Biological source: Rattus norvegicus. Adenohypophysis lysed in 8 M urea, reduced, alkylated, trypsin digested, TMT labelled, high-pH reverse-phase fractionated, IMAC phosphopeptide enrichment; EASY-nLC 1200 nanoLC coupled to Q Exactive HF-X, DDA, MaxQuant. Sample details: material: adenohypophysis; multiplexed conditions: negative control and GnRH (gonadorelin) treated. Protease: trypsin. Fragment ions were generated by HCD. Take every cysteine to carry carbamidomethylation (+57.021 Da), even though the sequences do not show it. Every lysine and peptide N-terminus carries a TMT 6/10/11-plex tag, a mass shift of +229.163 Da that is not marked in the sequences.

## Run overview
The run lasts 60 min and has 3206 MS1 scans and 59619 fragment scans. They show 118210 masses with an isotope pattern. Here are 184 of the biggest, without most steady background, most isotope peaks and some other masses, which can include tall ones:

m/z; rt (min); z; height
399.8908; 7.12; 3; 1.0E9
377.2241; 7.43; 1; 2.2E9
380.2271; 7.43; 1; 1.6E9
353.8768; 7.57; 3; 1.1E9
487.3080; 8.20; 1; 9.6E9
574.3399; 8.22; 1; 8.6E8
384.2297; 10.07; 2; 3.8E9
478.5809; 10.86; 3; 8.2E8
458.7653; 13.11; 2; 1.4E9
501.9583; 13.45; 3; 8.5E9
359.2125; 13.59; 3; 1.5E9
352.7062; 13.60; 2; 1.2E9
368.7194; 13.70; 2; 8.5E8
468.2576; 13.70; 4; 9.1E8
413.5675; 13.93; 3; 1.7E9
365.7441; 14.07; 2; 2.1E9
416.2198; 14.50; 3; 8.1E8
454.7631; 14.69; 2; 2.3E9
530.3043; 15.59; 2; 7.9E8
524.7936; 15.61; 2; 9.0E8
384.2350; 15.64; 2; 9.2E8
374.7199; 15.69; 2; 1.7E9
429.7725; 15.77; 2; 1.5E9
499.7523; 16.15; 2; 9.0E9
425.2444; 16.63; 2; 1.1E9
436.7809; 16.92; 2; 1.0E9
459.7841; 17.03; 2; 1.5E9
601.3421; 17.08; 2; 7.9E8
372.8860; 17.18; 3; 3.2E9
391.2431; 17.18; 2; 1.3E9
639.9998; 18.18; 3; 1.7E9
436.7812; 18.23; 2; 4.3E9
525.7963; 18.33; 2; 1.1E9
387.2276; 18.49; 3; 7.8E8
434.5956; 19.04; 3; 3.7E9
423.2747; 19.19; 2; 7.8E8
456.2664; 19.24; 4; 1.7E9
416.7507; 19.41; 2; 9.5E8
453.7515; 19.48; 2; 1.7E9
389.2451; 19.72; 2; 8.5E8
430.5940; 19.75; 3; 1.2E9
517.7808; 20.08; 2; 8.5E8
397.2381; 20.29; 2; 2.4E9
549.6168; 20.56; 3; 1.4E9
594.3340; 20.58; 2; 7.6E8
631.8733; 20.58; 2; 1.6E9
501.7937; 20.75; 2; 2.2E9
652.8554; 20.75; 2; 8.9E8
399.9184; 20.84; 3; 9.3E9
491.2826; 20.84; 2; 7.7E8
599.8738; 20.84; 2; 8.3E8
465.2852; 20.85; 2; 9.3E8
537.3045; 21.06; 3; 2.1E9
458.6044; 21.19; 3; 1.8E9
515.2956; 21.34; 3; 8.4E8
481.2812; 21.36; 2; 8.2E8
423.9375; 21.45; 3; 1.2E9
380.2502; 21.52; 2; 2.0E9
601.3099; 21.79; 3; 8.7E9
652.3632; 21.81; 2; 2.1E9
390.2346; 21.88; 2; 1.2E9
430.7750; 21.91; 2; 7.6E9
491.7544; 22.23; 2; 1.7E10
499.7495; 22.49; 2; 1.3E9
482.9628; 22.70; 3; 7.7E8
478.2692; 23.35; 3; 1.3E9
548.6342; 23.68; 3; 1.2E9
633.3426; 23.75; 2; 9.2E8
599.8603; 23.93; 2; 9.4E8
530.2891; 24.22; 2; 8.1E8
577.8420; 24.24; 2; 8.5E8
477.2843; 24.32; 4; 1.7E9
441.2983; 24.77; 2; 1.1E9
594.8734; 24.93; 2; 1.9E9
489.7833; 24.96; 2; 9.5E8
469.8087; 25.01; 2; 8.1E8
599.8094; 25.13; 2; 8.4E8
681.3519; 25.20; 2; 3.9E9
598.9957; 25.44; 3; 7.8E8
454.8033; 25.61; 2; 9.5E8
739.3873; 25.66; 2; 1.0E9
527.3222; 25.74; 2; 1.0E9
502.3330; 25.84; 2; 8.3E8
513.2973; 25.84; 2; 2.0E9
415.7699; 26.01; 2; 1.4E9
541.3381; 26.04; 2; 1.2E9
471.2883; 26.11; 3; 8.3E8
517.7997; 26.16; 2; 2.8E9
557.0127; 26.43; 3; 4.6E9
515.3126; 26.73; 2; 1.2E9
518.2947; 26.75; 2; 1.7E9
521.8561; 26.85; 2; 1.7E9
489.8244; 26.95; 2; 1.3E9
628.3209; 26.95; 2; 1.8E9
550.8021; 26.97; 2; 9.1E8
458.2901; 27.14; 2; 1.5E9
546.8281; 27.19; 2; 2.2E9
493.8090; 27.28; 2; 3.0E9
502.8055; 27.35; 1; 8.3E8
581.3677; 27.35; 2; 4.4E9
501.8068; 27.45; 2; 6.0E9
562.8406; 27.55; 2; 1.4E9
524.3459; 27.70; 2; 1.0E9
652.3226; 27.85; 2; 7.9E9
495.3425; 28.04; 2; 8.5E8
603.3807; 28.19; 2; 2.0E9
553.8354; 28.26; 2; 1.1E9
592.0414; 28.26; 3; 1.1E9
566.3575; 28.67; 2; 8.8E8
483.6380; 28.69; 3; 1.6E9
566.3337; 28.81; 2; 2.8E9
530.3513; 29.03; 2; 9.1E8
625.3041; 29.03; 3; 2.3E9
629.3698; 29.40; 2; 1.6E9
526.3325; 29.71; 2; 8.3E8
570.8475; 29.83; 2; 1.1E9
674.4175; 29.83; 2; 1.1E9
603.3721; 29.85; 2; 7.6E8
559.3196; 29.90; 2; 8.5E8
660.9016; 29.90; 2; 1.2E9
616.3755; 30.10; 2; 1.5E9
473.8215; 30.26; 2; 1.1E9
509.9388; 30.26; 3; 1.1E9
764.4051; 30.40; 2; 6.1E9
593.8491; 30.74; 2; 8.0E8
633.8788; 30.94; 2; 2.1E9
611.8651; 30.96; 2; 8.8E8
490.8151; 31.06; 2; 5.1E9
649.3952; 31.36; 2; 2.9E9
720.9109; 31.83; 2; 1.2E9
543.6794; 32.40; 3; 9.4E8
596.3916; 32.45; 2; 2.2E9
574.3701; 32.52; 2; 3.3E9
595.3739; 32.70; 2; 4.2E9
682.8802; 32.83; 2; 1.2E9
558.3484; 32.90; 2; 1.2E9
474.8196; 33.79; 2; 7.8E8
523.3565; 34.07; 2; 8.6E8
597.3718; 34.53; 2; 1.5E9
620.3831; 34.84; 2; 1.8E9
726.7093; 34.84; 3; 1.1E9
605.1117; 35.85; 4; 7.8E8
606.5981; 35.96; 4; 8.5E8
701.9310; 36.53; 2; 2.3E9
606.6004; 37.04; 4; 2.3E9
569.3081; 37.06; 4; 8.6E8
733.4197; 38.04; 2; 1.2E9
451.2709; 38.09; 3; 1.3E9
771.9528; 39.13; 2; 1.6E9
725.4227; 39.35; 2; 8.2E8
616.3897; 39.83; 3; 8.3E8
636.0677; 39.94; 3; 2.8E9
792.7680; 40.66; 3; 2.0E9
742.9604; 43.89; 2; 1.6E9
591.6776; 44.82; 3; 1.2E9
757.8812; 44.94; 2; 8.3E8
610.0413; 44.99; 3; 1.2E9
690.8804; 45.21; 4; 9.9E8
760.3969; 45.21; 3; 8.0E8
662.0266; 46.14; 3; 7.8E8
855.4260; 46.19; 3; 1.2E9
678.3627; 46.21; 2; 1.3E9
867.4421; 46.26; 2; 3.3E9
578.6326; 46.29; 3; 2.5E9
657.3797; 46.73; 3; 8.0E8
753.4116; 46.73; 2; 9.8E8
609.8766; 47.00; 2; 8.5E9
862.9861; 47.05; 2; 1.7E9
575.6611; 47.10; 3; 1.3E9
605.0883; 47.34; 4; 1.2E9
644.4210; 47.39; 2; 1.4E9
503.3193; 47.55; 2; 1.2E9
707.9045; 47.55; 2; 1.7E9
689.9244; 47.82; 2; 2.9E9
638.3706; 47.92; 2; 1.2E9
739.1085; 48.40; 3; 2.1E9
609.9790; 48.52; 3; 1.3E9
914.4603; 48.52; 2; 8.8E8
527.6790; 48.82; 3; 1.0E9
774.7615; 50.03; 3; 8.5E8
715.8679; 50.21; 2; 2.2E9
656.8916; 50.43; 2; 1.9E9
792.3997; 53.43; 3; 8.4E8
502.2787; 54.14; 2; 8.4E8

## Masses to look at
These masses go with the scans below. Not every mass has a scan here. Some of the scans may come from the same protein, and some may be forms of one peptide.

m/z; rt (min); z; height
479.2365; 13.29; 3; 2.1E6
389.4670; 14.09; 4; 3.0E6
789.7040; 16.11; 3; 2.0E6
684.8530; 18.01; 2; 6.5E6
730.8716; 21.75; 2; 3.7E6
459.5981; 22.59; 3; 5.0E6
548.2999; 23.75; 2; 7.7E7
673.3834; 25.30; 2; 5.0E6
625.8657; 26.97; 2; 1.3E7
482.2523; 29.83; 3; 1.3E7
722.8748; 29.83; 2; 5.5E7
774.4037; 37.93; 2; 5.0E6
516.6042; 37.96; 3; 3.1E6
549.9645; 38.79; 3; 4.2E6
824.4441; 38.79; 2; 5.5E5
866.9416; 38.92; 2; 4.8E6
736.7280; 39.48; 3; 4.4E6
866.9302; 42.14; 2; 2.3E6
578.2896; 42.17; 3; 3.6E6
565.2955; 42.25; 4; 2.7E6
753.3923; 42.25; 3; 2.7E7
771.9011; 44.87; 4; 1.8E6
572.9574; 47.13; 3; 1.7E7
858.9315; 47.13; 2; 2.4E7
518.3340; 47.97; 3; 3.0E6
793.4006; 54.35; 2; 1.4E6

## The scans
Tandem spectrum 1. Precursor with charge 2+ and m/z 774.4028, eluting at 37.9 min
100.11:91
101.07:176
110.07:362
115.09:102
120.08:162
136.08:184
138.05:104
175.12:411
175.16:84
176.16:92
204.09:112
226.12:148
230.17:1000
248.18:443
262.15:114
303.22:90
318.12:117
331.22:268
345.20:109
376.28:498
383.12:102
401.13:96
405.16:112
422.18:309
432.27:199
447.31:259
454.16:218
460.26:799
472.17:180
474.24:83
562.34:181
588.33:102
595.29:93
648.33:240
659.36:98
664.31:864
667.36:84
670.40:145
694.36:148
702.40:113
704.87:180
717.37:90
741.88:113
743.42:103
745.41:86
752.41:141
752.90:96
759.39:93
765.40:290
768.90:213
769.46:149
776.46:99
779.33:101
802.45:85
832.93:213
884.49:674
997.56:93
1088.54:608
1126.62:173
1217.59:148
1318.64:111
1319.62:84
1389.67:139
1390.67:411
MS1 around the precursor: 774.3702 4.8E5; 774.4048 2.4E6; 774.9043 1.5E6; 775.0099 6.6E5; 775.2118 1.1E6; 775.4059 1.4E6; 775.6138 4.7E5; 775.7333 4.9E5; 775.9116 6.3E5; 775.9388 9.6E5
Putative peptide: TEPLVDLESCR
Reliability: 0.99
Alternative assignments: none close
Protein: Unc-80 homolog, NALCN channel complex subunit (Unc80, D3ZXX3)
Ions assigned: 175.12 (y1); 230.17 (whole tag); 303.22 (a1); 318.12 (y2-NH3); 331.22 (b1); 405.16 (y3-NH3); 422.18 (y3); 432.27 (a2); 460.26 (b2); 664.31 (y5); 670.40 (b4); 765.40 (precursor-H2O(2+)); 769.46 (b5); 779.33 (y6); 884.49 (b6); 1088.54 (y9); 1126.62 (b8); 1217.59 (y10)

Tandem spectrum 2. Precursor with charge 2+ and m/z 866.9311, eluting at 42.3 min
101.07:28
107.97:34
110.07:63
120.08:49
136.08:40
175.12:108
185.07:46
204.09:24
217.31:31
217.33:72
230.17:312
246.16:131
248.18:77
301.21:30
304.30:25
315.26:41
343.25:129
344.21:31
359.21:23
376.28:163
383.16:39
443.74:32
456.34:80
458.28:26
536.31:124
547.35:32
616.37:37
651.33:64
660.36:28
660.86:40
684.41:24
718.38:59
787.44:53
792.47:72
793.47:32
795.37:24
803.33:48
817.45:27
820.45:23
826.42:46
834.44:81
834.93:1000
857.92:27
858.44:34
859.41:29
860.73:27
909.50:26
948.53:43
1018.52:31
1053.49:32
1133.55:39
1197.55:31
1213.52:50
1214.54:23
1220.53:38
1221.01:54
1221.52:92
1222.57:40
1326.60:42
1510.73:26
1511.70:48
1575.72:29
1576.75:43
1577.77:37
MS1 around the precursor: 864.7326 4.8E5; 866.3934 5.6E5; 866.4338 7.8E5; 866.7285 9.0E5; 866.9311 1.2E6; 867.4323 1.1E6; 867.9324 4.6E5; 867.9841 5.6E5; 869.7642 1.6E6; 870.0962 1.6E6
Putative peptide: LICGFM(ox)DDCK
Reliability: 0.99
Alternative assignments: none close
Protein: Golgi apparatus protein 1 (Glg1, Q62638)
Ions assigned: 120.08 (imm. F); 230.17 (whole tag); 315.26 (a1); 343.25 (b1); 376.28 (y1); 456.34 (b2); 536.31 (y2); 616.37 (b3); 651.33 (y3); 820.45 (b5); 834.93 (precursor-CH4SO(2+)); 857.92 (precursor-H2O(2+)); 1018.52 (b7-CH4SO); 1053.49 (y7-CH4SO); 1133.55 (b8-CH4SO); 1197.55 (b8); 1213.52 (y8-CH4SO); 1326.60 (y9-CH4SO)

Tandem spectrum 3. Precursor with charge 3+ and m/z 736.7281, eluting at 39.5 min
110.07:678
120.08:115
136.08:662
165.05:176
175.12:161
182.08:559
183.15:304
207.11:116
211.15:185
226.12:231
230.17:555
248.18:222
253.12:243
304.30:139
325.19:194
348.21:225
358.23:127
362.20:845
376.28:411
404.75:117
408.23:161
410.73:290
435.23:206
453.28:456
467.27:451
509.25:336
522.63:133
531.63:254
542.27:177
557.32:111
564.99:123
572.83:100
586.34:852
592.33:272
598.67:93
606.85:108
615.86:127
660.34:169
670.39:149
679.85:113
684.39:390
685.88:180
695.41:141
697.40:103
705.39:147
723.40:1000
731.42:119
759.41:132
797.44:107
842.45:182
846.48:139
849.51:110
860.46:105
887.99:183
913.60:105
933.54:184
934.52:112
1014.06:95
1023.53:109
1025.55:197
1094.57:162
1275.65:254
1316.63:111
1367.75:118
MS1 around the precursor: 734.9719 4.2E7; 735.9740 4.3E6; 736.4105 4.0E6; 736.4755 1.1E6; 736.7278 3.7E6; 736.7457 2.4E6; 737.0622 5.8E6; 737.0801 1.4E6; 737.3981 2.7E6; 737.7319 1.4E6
Putative peptide: QLDHPLPTVHPQVTYAY
Reliability: 0.99
Alternative assignments: none close
Protein: Serine/threonine-protein kinase mTOR (Mtor, P42346)
Ions assigned: 110.07 (imm. H); 136.08 (imm. Y); 182.08 (y1); 183.15 (int PL-CO); 211.15 (int PL); 226.12 (int PQ); 230.17 (whole tag); 253.12 (y2); 325.19 (int PQV); 358.23 (b1); 362.20 (b4(2+)); 410.73 (b5(2+)); 467.27 (b6(2+)); 557.32 (b8-H2O(2+)); 586.34 (b3); 606.85 (b9-H2O(2+)); 615.86 (b9(2+)); 660.34 (int PTVHPQ); 684.39 (b10(2+)); 695.41 (a4); 705.39 (b4-H2O); 723.40 (b4); 846.48 (b13(2+)); 887.99 (b14-H2O(2+)); 933.54 (b6); 1014.06 (b16(2+)); 1275.65 (y11); 1367.75 (b10)

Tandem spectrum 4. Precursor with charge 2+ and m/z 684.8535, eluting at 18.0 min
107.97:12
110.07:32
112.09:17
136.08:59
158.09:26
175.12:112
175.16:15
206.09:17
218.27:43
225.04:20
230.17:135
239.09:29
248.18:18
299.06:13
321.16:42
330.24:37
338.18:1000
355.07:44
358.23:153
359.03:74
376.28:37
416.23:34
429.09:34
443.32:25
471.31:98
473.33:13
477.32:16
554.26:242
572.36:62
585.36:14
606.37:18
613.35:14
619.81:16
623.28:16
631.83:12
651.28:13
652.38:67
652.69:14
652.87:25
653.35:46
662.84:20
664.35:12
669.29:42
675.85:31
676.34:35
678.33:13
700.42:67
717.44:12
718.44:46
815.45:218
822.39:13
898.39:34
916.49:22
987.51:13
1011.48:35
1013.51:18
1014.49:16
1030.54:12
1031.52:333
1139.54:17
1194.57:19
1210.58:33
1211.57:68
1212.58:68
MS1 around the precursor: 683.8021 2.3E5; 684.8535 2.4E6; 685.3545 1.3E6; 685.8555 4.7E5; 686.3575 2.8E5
Putative peptide: QITQN(deam)TDYR
Reliability: 0.99
Alternative assignments: none close
Protein: Golgi apparatus protein 1 (Glg1, Q62638)
Ions assigned: 112.09 (imm. R-NH3); 136.08 (imm. Y); 158.09 (y1-NH3); 175.12 (y1); 230.17 (whole tag); 321.16 (y2-NH3); 330.24 (a1); 338.18 (y2); 358.23 (b1); 443.32 (a2); 471.31 (b2); 554.26 (y4); 572.36 (b3); 651.28 (y5-H2O); 669.29 (y5); 675.85 (precursor-H2O(2+)); 676.34 (precursor-NH3(2+)); 700.42 (b4); 815.45 (b5); 898.39 (y7); 916.49 (b6); 1011.48 (y8); 1013.51 (b7-H2O); 1014.49 (b7-NH3); 1031.52 (b7)

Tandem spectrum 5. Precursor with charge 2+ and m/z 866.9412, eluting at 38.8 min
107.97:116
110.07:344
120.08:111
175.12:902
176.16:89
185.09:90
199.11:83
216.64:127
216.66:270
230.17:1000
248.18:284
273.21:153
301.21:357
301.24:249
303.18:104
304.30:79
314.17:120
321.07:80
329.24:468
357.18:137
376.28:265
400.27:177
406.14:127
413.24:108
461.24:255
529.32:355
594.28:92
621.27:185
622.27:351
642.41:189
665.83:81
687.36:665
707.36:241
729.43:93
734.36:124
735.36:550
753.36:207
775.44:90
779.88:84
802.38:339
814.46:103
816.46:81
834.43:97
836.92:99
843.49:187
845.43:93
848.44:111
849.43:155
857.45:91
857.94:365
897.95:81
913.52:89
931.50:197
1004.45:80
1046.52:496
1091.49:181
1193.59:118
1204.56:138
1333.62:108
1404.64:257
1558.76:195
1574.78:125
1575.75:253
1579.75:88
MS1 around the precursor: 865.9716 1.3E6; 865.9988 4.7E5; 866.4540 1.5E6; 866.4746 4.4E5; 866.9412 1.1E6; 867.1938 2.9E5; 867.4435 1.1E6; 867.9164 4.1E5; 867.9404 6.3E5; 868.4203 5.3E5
Putative peptide: VAELSSDDFHLDR
Reliability: 0.99
Alternative assignments: none close
Protein: Golgi apparatus protein 1 (Glg1, Q62638)
Ions assigned: 110.07 (imm. H); 120.08 (imm. F); 175.12 (y1); 230.17 (whole tag); 301.24 (a1); 314.17 (int AEL); 329.24 (b1); 400.27 (b2); 529.32 (b3); 594.28 (y10-NH3(2+)); 642.41 (b4); 665.83 (b10(2+)); 687.36 (y5); 729.43 (b5); 779.88 (b12(2+)); 802.38 (y6); 816.46 (b6); 857.94 (precursor-H2O(2+)); 931.50 (b7); 1004.45 (y8); 1046.52 (b8); 1091.49 (y9); 1193.59 (b9); 1204.56 (y10); 1333.62 (y11); 1404.64 (y12); 1558.76 (b12)

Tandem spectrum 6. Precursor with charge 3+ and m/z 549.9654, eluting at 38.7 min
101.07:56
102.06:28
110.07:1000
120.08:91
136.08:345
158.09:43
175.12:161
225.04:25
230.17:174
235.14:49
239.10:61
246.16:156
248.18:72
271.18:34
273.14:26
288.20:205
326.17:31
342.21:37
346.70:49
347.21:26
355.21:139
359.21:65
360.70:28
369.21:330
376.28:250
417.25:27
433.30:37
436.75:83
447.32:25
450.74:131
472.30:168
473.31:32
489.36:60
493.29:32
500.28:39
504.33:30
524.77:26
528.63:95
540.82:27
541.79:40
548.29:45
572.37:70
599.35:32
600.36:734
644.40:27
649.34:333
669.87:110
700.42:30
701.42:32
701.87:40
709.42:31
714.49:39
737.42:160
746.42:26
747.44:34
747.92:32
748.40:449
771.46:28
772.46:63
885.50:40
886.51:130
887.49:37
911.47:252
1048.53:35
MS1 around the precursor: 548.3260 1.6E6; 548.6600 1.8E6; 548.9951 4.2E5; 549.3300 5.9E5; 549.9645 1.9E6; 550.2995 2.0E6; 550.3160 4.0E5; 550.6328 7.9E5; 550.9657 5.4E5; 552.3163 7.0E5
Putative peptide: ELQHYVTMELR
Reliability: 0.99
Alternative assignments: none close
Protein: Serine/threonine-protein kinase mTOR (Mtor, P42346)
Ions assigned: 101.07 (imm. Q); 102.06 (imm. E); 110.07 (imm. H); 136.08 (imm. Y); 158.09 (y1-NH3); 175.12 (y1); 230.17 (whole tag); 271.18 (y2-NH3); 288.20 (y2); 359.21 (b1); 360.70 (b4-NH3(2+)); 369.21 (b4(2+)); 417.25 (y3); 450.74 (b5(2+)); 472.30 (b2); 500.28 (b6(2+)); 524.77 (y8(2+)); 541.79 (b7-H2O(2+)); 548.29 (y4); 600.36 (b3); 649.34 (y5); 709.42 (a4); 737.42 (b4); 748.40 (y6); 911.47 (y7); 1048.53 (y8)

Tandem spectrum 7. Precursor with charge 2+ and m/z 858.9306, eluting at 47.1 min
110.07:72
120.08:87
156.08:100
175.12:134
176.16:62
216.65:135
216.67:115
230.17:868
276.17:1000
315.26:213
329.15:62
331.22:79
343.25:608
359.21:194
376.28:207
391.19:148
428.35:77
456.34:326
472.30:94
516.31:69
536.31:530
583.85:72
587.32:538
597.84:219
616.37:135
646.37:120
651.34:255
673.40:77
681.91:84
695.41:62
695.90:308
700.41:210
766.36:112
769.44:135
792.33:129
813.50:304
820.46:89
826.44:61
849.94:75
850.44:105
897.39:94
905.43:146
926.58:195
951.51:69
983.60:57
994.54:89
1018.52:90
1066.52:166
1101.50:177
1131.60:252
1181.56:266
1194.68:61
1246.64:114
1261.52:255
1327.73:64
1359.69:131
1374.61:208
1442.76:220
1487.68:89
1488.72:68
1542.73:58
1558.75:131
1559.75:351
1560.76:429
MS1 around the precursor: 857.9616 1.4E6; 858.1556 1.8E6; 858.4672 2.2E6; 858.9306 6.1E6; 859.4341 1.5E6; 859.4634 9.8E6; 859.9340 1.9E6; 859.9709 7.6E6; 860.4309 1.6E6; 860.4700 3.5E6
Against scan 2, the neutral mass is about 16.00 Da lighter. Shared peaks include scan 2's b1, b2, b3, b5, y1, y2 and y3. Moved by the same mass: that scan's b8 to 1181.56.
Putative peptide: LICGFMDDCK
Reliability: 0.99
Alternative assignments: none close
Protein: Golgi apparatus protein 1 (Glg1, Q62638)
Ions assigned: 120.08 (imm. F); 230.17 (whole tag); 315.26 (a1); 343.25 (b1); 376.28 (y1); 428.35 (a2); 456.34 (b2); 536.31 (y2); 616.37 (b3); 651.34 (y3); 673.40 (b4); 766.36 (y4); 820.46 (b5); 849.94 (precursor-H2O(2+)); 850.44 (precursor-H2O(2+) M+1); 897.39 (y5); 951.51 (b6); 1066.52 (b7); 1101.50 (y7); 1181.56 (b8); 1261.52 (y8); 1374.61 (y9)
Another precursor seems to contribute: EIDLLLGQTDDTR (2+, m/z 859.46): 175.12 (y1); 276.17 (y2); 391.19 (y3); 472.30 (b2); 587.32 (b3); 700.41 (b4); 813.50 (b5); 905.43 (y8); 926.58 (b6); 983.60 (b7); 1018.52 (y9); 1131.60 (y10); 1246.64 (y11); 1327.73 (b10); 1442.76 (b11)

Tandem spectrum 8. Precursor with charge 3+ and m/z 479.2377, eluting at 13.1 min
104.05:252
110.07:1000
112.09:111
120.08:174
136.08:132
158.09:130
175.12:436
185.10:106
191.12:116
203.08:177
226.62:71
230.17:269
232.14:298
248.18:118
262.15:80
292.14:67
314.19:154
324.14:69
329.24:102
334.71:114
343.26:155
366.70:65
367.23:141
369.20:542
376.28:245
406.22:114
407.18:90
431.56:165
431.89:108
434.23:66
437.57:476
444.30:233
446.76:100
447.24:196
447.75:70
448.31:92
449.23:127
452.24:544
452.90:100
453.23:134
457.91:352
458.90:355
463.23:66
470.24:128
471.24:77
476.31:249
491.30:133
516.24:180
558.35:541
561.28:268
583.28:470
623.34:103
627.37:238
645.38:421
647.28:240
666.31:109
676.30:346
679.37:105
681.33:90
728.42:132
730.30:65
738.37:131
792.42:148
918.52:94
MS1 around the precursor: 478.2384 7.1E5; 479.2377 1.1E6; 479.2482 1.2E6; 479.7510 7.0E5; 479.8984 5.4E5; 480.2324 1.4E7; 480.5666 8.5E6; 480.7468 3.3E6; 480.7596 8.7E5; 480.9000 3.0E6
Putative peptide: VFM(ox)HDNSQGR
Reliability: 0.99
Alternative assignments: none close
Protein: Serine/threonine-protein kinase mTOR (Mtor, P42346)
Ions assigned: 104.05 (imm. M); 110.07 (imm. H); 112.09 (imm. R-NH3); 120.08 (imm. F); 158.09 (y1-NH3); 175.12 (y1); 230.17 (whole tag); 232.14 (y2); 329.24 (b1); 448.31 (a2); 457.91 (precursor-CH4SO(3+)); 476.31 (b2); 561.28 (y5); 623.34 (b3); 676.30 (y6)

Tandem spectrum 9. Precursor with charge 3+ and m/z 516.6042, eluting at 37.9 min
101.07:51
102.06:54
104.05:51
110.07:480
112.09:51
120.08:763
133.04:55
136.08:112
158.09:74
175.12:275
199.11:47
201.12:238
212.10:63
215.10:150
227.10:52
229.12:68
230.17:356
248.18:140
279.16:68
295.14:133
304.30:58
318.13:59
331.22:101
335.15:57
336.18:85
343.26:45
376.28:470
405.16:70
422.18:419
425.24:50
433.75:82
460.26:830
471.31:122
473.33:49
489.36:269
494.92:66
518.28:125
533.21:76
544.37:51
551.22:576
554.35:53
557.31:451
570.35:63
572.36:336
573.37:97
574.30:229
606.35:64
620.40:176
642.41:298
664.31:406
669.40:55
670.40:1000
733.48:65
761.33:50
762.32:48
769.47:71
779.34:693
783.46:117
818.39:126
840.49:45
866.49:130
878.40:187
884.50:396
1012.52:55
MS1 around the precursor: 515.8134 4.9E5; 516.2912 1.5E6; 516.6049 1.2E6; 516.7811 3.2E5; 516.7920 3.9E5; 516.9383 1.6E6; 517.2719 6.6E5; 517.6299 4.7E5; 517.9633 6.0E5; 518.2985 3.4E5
The same neutral mass as scan 1, at another charge and at about the same time. Shared peaks include that scan's b2, b4, b5, b6, y1, y3, y5 and y6.
Putative peptide: TEPLVDLESCR
Reliability: 0.99
Alternative assignments: none close
Protein: Unc-80 homolog, NALCN channel complex subunit (Unc80, D3ZXX3)
Ions assigned: 102.06 (imm. E); 112.09 (imm. R-NH3); 133.04 (imm. C(cam)); 158.09 (y1-NH3); 175.12 (y1); 199.11 (int EP-CO); 201.12 (int DL-CO); 215.10 (int VD); 227.10 (int EP); 229.12 (int DL); 230.17 (whole tag); 318.13 (y2-NH3); 331.22 (b1); 335.15 (y2); 405.16 (y3-NH3); 422.18 (y3); 425.24 (int PLVD); 460.26 (b2); 533.21 (y4-H2O); 551.22 (y4); 557.31 (b3); 642.41 (a4); 664.31 (y5); 670.40 (b4); 769.47 (b5); 779.34 (y6); 878.40 (y7); 884.50 (b6)

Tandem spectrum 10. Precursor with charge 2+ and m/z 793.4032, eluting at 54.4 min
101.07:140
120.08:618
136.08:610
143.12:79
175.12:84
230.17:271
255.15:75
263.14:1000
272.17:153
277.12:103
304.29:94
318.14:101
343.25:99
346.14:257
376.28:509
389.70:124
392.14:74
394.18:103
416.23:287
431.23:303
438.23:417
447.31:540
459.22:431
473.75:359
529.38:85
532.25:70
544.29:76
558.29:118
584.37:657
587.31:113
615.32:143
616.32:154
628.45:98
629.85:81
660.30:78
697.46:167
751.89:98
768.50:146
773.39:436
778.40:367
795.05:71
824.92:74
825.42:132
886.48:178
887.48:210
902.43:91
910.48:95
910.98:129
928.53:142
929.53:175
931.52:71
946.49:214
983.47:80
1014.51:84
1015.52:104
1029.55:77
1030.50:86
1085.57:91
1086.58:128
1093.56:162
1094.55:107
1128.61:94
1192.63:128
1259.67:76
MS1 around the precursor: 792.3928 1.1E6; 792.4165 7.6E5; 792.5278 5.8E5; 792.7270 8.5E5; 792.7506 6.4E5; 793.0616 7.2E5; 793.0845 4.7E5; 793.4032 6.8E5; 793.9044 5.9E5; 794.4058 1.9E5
Putative peptide: LSSM(ox)NPAFVMPF
Reliability: 0.99
Alternative assignments: none close
Protein: Serine/threonine-protein kinase mTOR (Mtor, P42346)
Ions assigned: 120.08 (imm. F); 230.17 (whole tag); 263.14 (y2); 343.25 (b1); 394.18 (y3); 778.40 (b5); 946.49 (b7); 1093.56 (b8); 1192.63 (b9); 1259.67 (b10-CH4SO)

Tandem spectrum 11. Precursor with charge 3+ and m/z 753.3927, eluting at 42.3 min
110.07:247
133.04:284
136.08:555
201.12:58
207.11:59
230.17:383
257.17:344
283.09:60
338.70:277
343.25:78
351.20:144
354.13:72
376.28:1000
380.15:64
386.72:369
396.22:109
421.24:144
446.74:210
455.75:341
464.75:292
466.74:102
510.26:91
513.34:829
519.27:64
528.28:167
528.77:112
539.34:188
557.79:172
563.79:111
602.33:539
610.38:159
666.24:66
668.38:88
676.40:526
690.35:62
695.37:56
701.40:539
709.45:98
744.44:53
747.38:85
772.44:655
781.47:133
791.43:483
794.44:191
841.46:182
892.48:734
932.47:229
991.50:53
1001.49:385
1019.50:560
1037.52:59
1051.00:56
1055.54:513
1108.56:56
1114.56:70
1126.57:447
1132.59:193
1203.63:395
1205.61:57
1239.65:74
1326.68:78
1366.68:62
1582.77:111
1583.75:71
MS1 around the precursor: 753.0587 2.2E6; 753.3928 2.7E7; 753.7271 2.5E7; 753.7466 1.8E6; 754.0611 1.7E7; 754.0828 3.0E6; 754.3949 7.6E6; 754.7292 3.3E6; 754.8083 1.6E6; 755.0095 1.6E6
Putative peptide: LGSDVACSLAYTDYHK
Reliability: 0.99
Alternative assignments: none close
Protein: 2-hydroxyacyl-CoA lyase 2 (Ilvbl, A6K931)
Ions assigned: 110.07 (imm. H); 133.04 (imm. C(cam)); 136.08 (imm. Y); 201.12 (int SL); 230.17 (whole tag); 257.17 (y2(2+)); 338.70 (y3(2+)); 343.25 (b1); 376.28 (y1); 380.15 (int YTD); 396.22 (y4(2+)); 446.74 (y5(2+)); 513.34 (y2); 519.27 (y6-H2O(2+)); 528.28 (y6(2+)); 563.79 (y7(2+)); 602.33 (b4); 676.40 (y3); 701.40 (b5); 747.38 (precursor-H2O(3+)); 772.44 (b6); 791.43 (y4); 892.48 (y5); 932.47 (b7); 1001.49 (b8-H2O); 1019.50 (b8); 1055.54 (y6); 1108.56 (y7-H2O); 1126.57 (y7); 1132.59 (b9); 1203.63 (b10); 1239.65 (y8); 1326.68 (y9); 1366.68 (b11); 1582.77 (b13)
Another precursor seems to contribute: HNDVVPTMAQGVLEYK (3+, m/z 753.75): 539.34 (y2); 668.38 (y3); 695.37 (b4); 781.47 (y4); 794.44 (b5)

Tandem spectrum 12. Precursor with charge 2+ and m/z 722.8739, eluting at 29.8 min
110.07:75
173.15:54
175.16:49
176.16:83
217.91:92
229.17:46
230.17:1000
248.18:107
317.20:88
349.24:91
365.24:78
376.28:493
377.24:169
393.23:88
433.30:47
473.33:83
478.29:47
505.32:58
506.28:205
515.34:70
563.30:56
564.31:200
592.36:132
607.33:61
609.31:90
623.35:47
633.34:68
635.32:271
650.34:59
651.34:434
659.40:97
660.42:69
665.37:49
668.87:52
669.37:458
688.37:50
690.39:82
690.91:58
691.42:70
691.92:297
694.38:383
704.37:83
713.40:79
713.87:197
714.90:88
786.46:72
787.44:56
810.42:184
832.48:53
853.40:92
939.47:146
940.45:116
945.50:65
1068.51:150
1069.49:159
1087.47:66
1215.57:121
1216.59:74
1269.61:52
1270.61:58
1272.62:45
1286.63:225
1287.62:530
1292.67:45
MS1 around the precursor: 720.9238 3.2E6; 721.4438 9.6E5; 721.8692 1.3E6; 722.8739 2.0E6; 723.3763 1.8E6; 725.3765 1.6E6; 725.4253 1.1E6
Putative peptide: FEESMSEK
Reliability: 0.99
Alternative assignments: none close
Protein: Golgi apparatus protein 1 (Glg1, Q62638)
Ions assigned: 230.17 (whole tag); 349.24 (a1); 376.28 (y1); 377.24 (b1); 478.29 (a2); 505.32 (y2); 506.28 (b2); 592.36 (y3); 607.33 (a3); 635.32 (b3); 713.87 (precursor-H2O(2+)); 810.42 (y5); 853.40 (b5); 939.47 (y6); 1068.51 (y7)

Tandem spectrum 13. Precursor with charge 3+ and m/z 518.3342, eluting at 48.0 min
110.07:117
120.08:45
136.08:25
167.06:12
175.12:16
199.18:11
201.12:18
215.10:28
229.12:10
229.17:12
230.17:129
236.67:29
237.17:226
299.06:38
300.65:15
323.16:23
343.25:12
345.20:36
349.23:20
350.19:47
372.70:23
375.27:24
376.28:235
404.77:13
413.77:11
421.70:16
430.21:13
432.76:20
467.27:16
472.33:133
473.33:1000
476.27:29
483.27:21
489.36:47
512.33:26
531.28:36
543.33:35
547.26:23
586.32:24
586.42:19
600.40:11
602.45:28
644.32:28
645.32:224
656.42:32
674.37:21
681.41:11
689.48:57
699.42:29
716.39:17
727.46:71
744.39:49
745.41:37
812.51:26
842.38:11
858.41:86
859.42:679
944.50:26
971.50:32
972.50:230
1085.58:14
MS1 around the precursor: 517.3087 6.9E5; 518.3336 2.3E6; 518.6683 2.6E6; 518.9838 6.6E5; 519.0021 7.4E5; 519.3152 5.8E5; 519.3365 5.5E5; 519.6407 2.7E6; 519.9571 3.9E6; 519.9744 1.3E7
Putative peptide: LAEIAHSLLK
Reliability: 0.99
Alternative assignments: none close
Protein: Unc-80 homolog, NALCN channel complex subunit (Unc80, D3ZXX3)
Ions assigned: 110.07 (imm. H); 230.17 (whole tag); 343.25 (b1); 376.28 (y1); 404.77 (y5-H2O(2+)); 413.77 (y5(2+)); 432.76 (b6(2+)); 467.27 (b7-H2O(2+)); 476.27 (b7(2+)); 489.36 (y2); 512.33 (precursor-H2O(3+)); 543.33 (b3); 602.45 (y3); 656.42 (b4); 689.48 (y4); 727.46 (b5)

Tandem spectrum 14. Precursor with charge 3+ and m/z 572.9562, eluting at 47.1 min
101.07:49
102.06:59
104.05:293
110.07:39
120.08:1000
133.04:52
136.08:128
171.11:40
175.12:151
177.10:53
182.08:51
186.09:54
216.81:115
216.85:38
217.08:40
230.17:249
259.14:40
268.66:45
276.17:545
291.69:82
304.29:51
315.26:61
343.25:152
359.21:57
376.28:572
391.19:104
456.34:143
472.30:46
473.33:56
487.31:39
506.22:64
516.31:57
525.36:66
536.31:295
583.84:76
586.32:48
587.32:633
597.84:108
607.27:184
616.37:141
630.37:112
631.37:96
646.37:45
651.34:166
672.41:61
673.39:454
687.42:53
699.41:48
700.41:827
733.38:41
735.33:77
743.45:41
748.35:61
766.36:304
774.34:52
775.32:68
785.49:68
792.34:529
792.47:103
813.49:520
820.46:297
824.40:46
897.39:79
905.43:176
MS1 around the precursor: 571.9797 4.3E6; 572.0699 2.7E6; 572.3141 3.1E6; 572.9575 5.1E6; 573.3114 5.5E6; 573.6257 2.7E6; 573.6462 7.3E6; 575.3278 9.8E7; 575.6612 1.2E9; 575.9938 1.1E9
The same neutral mass as scan 7, at another charge and at about the same time. Shared peaks include scan 7's b3, b4, b5, y1, y2, y3, y4 and y5.
Putative peptide: LICGFMDDCK
Reliability: 0.99
Alternative assignments: none close
Protein: Golgi apparatus protein 1 (Glg1, Q62638)
Ions assigned: 104.05 (imm. M); 120.08 (imm. F); 133.04 (imm. C(cam)); 230.17 (whole tag); 268.66 (y2(2+)); 315.26 (a1); 343.25 (b1); 376.28 (y1); 456.34 (b2); 536.31 (y2); 616.37 (b3); 651.34 (y3); 673.39 (b4); 748.35 (y4-H2O); 766.36 (y4); 792.47 (a5); 820.46 (b5); 897.39 (y5)

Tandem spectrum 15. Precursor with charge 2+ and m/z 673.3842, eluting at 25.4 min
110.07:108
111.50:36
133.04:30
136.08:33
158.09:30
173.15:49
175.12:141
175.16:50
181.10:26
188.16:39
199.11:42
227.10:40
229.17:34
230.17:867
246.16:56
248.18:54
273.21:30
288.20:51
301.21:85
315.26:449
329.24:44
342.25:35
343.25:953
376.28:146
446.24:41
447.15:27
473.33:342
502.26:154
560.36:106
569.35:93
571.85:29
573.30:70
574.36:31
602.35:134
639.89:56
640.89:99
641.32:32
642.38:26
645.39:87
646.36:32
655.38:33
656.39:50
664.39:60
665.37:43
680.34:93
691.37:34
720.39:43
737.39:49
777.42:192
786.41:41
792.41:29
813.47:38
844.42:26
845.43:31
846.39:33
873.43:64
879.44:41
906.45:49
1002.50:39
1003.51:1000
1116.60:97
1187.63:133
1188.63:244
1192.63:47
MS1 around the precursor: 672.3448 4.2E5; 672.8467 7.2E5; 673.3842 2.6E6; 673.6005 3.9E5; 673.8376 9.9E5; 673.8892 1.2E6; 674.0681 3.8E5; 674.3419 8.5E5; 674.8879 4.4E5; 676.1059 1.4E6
Putative peptide: LPEGCSPK
Reliability: 0.99
Alternative assignments: none close
Protein: Mitochondrial ribosomal protein S18A (Mrps18a, Q6PDU2)
Ions assigned: 133.04 (imm. C(cam)); 199.11 (int PE-CO); 227.10 (int PE); 230.17 (whole tag); 315.26 (a1); 343.25 (b1); 376.28 (y1); 473.33 (y2); 502.26 (y7(2+)); 560.36 (y3); 569.35 (b3); 664.39 (precursor-H2O(2+)); 720.39 (y4); 777.42 (y5); 786.41 (b5); 873.43 (b6); 906.45 (y6); 1003.51 (y7)

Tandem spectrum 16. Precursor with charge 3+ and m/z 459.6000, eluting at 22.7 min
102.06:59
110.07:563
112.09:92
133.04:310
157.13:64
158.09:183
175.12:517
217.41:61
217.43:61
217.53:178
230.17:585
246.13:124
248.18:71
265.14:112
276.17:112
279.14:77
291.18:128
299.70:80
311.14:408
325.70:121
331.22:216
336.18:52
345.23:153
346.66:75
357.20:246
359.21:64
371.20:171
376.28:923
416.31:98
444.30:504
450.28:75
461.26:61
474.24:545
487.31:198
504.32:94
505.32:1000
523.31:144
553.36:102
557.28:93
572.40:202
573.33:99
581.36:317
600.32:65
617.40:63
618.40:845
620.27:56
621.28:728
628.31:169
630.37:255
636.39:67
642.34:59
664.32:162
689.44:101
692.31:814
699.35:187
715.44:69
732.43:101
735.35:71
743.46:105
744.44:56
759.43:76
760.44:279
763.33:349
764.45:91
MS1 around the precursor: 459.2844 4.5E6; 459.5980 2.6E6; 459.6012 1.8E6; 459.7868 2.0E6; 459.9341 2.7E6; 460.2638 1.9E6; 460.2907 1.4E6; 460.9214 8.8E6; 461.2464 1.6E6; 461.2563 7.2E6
Putative peptide: TLHCLM(ox)K
Reliability: 0.99
Alternative assignments: none close
Protein: Golgi apparatus protein 1 (Glg1, Q62638)
Ions assigned: 110.07 (imm. H); 133.04 (imm. C(cam)); 230.17 (whole tag); 291.18 (b3(2+)); 331.22 (b1); 371.20 (b4(2+)); 376.28 (y1); 416.31 (a2); 444.30 (b2); 523.31 (y2); 553.36 (a3); 572.40 (y3-CH4SO); 581.36 (b3); 636.39 (y3); 732.43 (y4-CH4SO)

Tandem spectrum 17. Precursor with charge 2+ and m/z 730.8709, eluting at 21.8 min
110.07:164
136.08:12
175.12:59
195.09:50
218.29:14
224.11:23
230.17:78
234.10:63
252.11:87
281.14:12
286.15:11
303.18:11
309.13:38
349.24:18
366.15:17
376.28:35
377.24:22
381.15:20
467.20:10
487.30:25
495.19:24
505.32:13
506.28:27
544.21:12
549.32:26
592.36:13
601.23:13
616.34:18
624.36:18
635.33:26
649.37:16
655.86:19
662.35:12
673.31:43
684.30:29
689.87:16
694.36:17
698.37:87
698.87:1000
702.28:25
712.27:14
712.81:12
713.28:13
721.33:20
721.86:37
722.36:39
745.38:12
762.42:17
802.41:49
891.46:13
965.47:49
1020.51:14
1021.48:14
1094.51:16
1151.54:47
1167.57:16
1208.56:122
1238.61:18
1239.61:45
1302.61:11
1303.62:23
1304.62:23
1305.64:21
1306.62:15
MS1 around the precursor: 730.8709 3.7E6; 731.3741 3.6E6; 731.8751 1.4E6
Relative to scan 12, this peptide measures about 15.99 Da heavier. Shared peaks include that scan's b1, b2, b3, y1, y2 and y3.
Putative peptide: FEESM(ox)SEK
Reliability: 0.90
Alternative assignments: none close
Protein: Golgi apparatus protein 1 (Glg1, Q62638)
Ions assigned: 230.17 (whole tag); 349.24 (a1); 376.28 (y1); 377.24 (b1); 487.30 (y2-H2O); 505.32 (y2); 506.28 (b2); 592.36 (y3); 635.33 (b3); 694.36 (a4); 698.87 (precursor-CH4SO(2+)); 721.86 (precursor-H2O(2+)); 722.36 (b4); 762.42 (y5-CH4SO); 891.46 (y6-CH4SO); 1020.51 (y7-CH4SO); 1021.48 (b7-CH4SO)

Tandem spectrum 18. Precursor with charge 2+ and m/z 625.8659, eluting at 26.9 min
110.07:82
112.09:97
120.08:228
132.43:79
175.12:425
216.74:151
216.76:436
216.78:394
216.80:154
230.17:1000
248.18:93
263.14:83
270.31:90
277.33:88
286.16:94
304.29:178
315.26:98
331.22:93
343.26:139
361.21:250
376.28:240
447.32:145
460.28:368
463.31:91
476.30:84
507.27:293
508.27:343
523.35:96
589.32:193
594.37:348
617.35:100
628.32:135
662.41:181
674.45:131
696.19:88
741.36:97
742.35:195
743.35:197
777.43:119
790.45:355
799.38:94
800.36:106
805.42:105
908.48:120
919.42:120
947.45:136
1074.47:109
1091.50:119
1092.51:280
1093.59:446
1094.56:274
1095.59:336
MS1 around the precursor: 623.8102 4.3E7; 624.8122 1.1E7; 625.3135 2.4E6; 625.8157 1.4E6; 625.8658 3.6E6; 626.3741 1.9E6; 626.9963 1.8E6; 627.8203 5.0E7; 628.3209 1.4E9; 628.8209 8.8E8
Putative peptide: LMDTNAK
Reliability: 0.90
Alternative assignments: none close
Protein: Serine/threonine-protein kinase mTOR (Mtor, P42346)
Ions assigned: 230.17 (whole tag); 315.26 (a1); 343.26 (b1); 376.28 (y1); 447.32 (y2); 589.32 (b3); 617.35 (precursor-NH3(2+)); 662.41 (y4); 777.43 (y5); 908.48 (y6)

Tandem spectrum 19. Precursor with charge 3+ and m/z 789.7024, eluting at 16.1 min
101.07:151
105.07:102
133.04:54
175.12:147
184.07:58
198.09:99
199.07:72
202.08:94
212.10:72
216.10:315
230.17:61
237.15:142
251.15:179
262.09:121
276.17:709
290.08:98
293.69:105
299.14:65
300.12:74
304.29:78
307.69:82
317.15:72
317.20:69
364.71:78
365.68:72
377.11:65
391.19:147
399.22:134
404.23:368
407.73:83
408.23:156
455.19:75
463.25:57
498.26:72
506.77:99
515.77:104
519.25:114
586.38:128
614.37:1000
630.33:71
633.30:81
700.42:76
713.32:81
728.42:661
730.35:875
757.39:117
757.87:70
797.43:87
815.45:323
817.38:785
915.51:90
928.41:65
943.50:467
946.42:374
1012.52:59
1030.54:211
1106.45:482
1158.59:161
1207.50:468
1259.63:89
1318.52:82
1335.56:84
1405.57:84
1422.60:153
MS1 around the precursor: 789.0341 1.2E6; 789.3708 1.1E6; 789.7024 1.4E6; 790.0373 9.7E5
Putative peptide: SSPINSQSQTCESPNQDTR selected as M+2
Reliability: 0.99
Alternative assignments: none close
Protein: Unc-80 homolog, NALCN channel complex subunit (Unc80, D3ZXX3)
Ions assigned: 101.07 (imm. Q); 133.04 (imm. C(cam)); 175.12 (y1); 184.07 (int NS-H2O); 198.09 (int SQ-H2O); 202.08 (int NS); 212.10 (int PN); 216.10 (int SQ); 230.17 (whole tag); 262.09 (int TC); 276.17 (y2); 290.08 (int CE); 299.14 (int SPN); 317.15 (int SQT); 317.20 (b1); 365.68 (y6(2+)); 377.11 (int CES); 391.19 (y3); 404.23 (b2); 455.19 (int PNQD); 519.25 (y4); 614.37 (b4); 633.30 (y5); 700.42 (a5); 713.32 (y6-NH3); 728.42 (b5); 730.35 (y6); 797.43 (b6-H2O); 815.45 (b6); 817.38 (y7); 915.51 (a7); 928.41 (y8-H2O); 943.50 (b7); 946.42 (y8); 1012.52 (b8-H2O); 1030.54 (b8); 1106.45 (y9); 1158.59 (b9); 1207.50 (y10); 1259.63 (b10); 1318.52 (y11-NH3); 1335.56 (y11); 1405.57 (y12-NH3); 1422.60 (y12)

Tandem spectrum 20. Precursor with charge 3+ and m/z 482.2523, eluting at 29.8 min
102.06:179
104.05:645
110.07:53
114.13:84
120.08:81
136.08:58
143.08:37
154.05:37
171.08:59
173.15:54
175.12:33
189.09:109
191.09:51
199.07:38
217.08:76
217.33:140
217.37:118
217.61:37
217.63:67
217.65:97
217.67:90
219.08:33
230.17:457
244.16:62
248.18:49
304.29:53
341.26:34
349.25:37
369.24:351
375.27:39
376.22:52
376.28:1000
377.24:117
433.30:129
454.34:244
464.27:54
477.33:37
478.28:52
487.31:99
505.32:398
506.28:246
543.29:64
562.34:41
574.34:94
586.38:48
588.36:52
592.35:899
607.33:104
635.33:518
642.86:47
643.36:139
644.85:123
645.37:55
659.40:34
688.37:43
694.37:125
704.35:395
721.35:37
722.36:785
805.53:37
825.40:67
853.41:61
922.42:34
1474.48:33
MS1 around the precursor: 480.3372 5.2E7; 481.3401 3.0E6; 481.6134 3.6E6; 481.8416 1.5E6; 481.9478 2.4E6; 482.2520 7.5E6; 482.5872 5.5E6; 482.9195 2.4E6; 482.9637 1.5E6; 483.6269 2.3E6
The same neutral mass as scan 12, at another charge and at about the same time. Recurring here: scan 12's b1, b3, b5, y1, y2 and y3.
Putative peptide: FEESMSEK
Reliability: 0.99
Alternative assignments: none close
Protein: Golgi apparatus protein 1 (Glg1, Q62638)
Ions assigned: 102.06 (imm. E); 104.05 (imm. M); 120.08 (imm. F); 189.09 (int ES-CO); 191.09 (int SM-CO); 199.07 (int ES-H2O); 217.08 (int ES); 219.08 (int SM); 230.17 (whole tag); 244.16 (y2-H2O(2+)); 349.25 (a1); 376.28 (y1); 377.24 (b1); 478.28 (a2); 487.31 (y2-H2O); 505.32 (y2); 574.34 (y3-H2O); 592.35 (y3); 607.33 (a3); 635.33 (b3); 694.37 (a4); 704.35 (b4-H2O); 722.36 (b4); 825.40 (a5); 853.41 (b5); 922.42 (b6-H2O)

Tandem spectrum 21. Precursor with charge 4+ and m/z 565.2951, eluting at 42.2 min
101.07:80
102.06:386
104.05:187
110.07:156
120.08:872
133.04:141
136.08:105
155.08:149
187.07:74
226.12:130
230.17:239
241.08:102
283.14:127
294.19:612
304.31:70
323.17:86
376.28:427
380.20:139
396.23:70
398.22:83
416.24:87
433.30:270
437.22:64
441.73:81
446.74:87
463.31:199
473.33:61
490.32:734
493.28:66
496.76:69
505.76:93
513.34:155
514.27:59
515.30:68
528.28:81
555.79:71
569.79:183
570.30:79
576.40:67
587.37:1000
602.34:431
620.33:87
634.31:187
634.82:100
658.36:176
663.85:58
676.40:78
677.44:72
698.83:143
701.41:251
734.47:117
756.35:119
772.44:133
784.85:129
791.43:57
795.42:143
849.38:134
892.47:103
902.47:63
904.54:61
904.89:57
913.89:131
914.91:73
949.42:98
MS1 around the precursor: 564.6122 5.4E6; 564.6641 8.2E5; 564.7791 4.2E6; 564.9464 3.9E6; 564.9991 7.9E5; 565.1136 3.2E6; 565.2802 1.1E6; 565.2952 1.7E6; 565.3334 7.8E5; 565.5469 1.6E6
The same neutral mass as scan 11, at another charge and at about the same time. Shared peaks include that scan's b6, y1, y2, y3, y4, y5, y5(2+) and y6(2+).
Putative peptide: LGSDVACSLAYTDYHK
Reliability: 0.99
Alternative assignments: none close
Protein: 2-hydroxyacyl-CoA lyase 2 (Ilvbl, A6K931)
Ions assigned: 110.07 (imm. H); 133.04 (imm. C(cam)); 136.08 (imm. Y); 230.17 (whole tag); 376.28 (y1); 446.74 (y5(2+)); 513.34 (y2); 528.28 (y6(2+)); 602.34 (b4); 620.33 (y8(2+)); 663.85 (y9(2+)); 676.40 (y3); 701.41 (b5); 772.44 (b6); 791.43 (y4); 892.47 (y5)

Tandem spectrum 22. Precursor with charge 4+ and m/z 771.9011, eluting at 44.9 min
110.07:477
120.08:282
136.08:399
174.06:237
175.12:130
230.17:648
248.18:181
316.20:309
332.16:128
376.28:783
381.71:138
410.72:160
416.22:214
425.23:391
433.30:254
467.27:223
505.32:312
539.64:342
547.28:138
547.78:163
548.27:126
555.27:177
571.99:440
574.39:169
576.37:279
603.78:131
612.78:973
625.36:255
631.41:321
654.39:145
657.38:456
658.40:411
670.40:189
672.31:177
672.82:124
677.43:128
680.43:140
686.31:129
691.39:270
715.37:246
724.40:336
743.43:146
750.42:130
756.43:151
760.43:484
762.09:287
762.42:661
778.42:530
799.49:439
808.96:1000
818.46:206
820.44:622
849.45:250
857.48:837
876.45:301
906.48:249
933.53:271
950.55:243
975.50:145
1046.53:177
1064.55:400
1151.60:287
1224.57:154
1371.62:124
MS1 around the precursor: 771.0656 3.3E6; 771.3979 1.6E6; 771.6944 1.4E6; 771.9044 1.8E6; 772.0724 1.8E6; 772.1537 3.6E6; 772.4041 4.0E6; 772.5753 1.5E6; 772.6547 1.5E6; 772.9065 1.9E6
Putative peptide: FTFHSMEDFPPPDEYKPGQK
Reliability: 0.99
Alternative assignments: none close
Protein: WAS/WASL-interacting protein family member 3 (Wipf3, Q9Z0G8)
Ions assigned: 110.07 (imm. H); 120.08 (imm. F); 136.08 (imm. Y); 230.17 (whole tag); 376.28 (y1); 381.71 (b4(2+)); 416.22 (b5-H2O(2+)); 425.23 (b5(2+)); 539.64 (y10(3+)); 555.27 (b7(2+)); 571.99 (y11(3+)); 603.78 (b8-H2O(2+)); 612.78 (b8(2+)); 625.36 (b3); 654.39 (y7(2+)); 658.40 (y4); 686.31 (b9(2+)); 760.43 (y9(2+)); 808.96 (y10(2+)); 849.45 (b5); 857.48 (y11(2+)); 1224.57 (b8); 1371.62 (b9)

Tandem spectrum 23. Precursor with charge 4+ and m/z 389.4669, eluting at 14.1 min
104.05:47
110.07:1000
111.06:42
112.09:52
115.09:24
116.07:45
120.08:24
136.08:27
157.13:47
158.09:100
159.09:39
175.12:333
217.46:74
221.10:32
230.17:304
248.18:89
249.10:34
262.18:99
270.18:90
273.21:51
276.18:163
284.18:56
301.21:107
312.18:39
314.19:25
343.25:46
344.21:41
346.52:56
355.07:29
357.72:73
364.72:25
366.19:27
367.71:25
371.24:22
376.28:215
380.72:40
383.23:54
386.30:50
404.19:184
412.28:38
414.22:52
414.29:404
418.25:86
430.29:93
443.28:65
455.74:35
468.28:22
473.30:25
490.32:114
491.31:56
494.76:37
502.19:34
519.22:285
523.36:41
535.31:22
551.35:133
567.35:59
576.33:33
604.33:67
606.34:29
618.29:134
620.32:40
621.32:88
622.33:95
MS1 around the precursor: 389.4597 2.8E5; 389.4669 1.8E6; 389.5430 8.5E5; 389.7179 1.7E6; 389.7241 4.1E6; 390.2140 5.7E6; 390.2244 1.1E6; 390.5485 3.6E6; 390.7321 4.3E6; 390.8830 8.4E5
Putative peptide: LSHMETHNK
Reliability: 0.99
Alternative assignments: none close
Protein: Beta-1,4-N-acetylgalactosaminyltransferase (B4galnt3, F1M021)
Ions assigned: 104.05 (imm. M); 110.07 (imm. H); 230.17 (whole tag); 284.18 (b3(2+)); 314.19 (y3(2+)); 343.25 (b1); 364.72 (y4(2+)); 376.28 (y1); 412.28 (b2-H2O); 414.22 (b5(2+)); 430.29 (b2); 455.74 (b6-H2O(2+)); 473.30 (y2-NH3); 490.32 (y2); 494.76 (y6(2+)); 567.35 (b3)

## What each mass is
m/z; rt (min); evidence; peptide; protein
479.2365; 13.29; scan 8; VFM(ox)HDNSQGR; Mtor
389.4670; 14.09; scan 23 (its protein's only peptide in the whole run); LSHMETHNK; B4galnt3 (rests on one peptide)
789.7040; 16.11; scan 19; SSPINSQSQTCESPNQDTR selected as M+2; Unc80
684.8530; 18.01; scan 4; QITQN(deam)TDYR; Glg1
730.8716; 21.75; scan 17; FEESM(ox)SEK; Glg1
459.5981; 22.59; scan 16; TLHCLM(ox)K; Glg1
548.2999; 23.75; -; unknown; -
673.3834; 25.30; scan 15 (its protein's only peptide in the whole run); LPEGCSPK; Mrps18a (rests on one peptide)
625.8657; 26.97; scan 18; LMDTNAK; Mtor
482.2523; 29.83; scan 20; FEESMSEK; Glg1
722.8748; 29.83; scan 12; FEESMSEK; Glg1
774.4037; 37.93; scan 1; TEPLVDLESCR; Unc80
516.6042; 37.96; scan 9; TEPLVDLESCR; Unc80
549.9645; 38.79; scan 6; ELQHYVTMELR; Mtor
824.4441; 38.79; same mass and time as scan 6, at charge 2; ELQHYVTMELR; Mtor
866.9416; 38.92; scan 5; VAELSSDDFHLDR; Glg1
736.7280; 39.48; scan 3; QLDHPLPTVHPQVTYAY; Mtor
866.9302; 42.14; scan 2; LICGFM(ox)DDCK; Glg1
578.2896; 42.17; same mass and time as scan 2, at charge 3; LICGFM(ox)DDCK; Glg1
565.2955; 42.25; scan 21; LGSDVACSLAYTDYHK; Ilvbl
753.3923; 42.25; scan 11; LGSDVACSLAYTDYHK; Ilvbl
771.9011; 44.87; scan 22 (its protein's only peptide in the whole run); FTFHSMEDFPPPDEYKPGQK; Wipf3 (rests on one peptide)
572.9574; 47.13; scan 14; LICGFMDDCK; Glg1
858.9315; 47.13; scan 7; LICGFMDDCK; Glg1
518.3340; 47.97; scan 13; LAEIAHSLLK; Unc80
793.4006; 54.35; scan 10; LSSM(ox)NPAFVMPF; Mtor

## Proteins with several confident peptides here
- Scans 1, 9, 13 and 19: 3 peptides of Unc-80 homolog, NALCN channel complex subunit (Unc80, D3ZXX3). These scans cover residues 245-263, 1374-1384 and 2611-2620 of its 3332 residues.
- Scans 2, 4, 5, 7, 12, 14, 16, 17 and 20: 5 peptides of Golgi apparatus protein 1 (Glg1, Q62638). These scans cover residues 225-234, 290-302, 335-342, 453-459 and 917-925 of its 1171 residues.
- Scans 3, 6, 8, 10 and 18: 5 peptides of Serine/threonine-protein kinase mTOR (Mtor, P42346). These scans cover residues 43-53, 718-729, 1081-1090, 1684-1700 and 2431-2437 of its 2549 residues.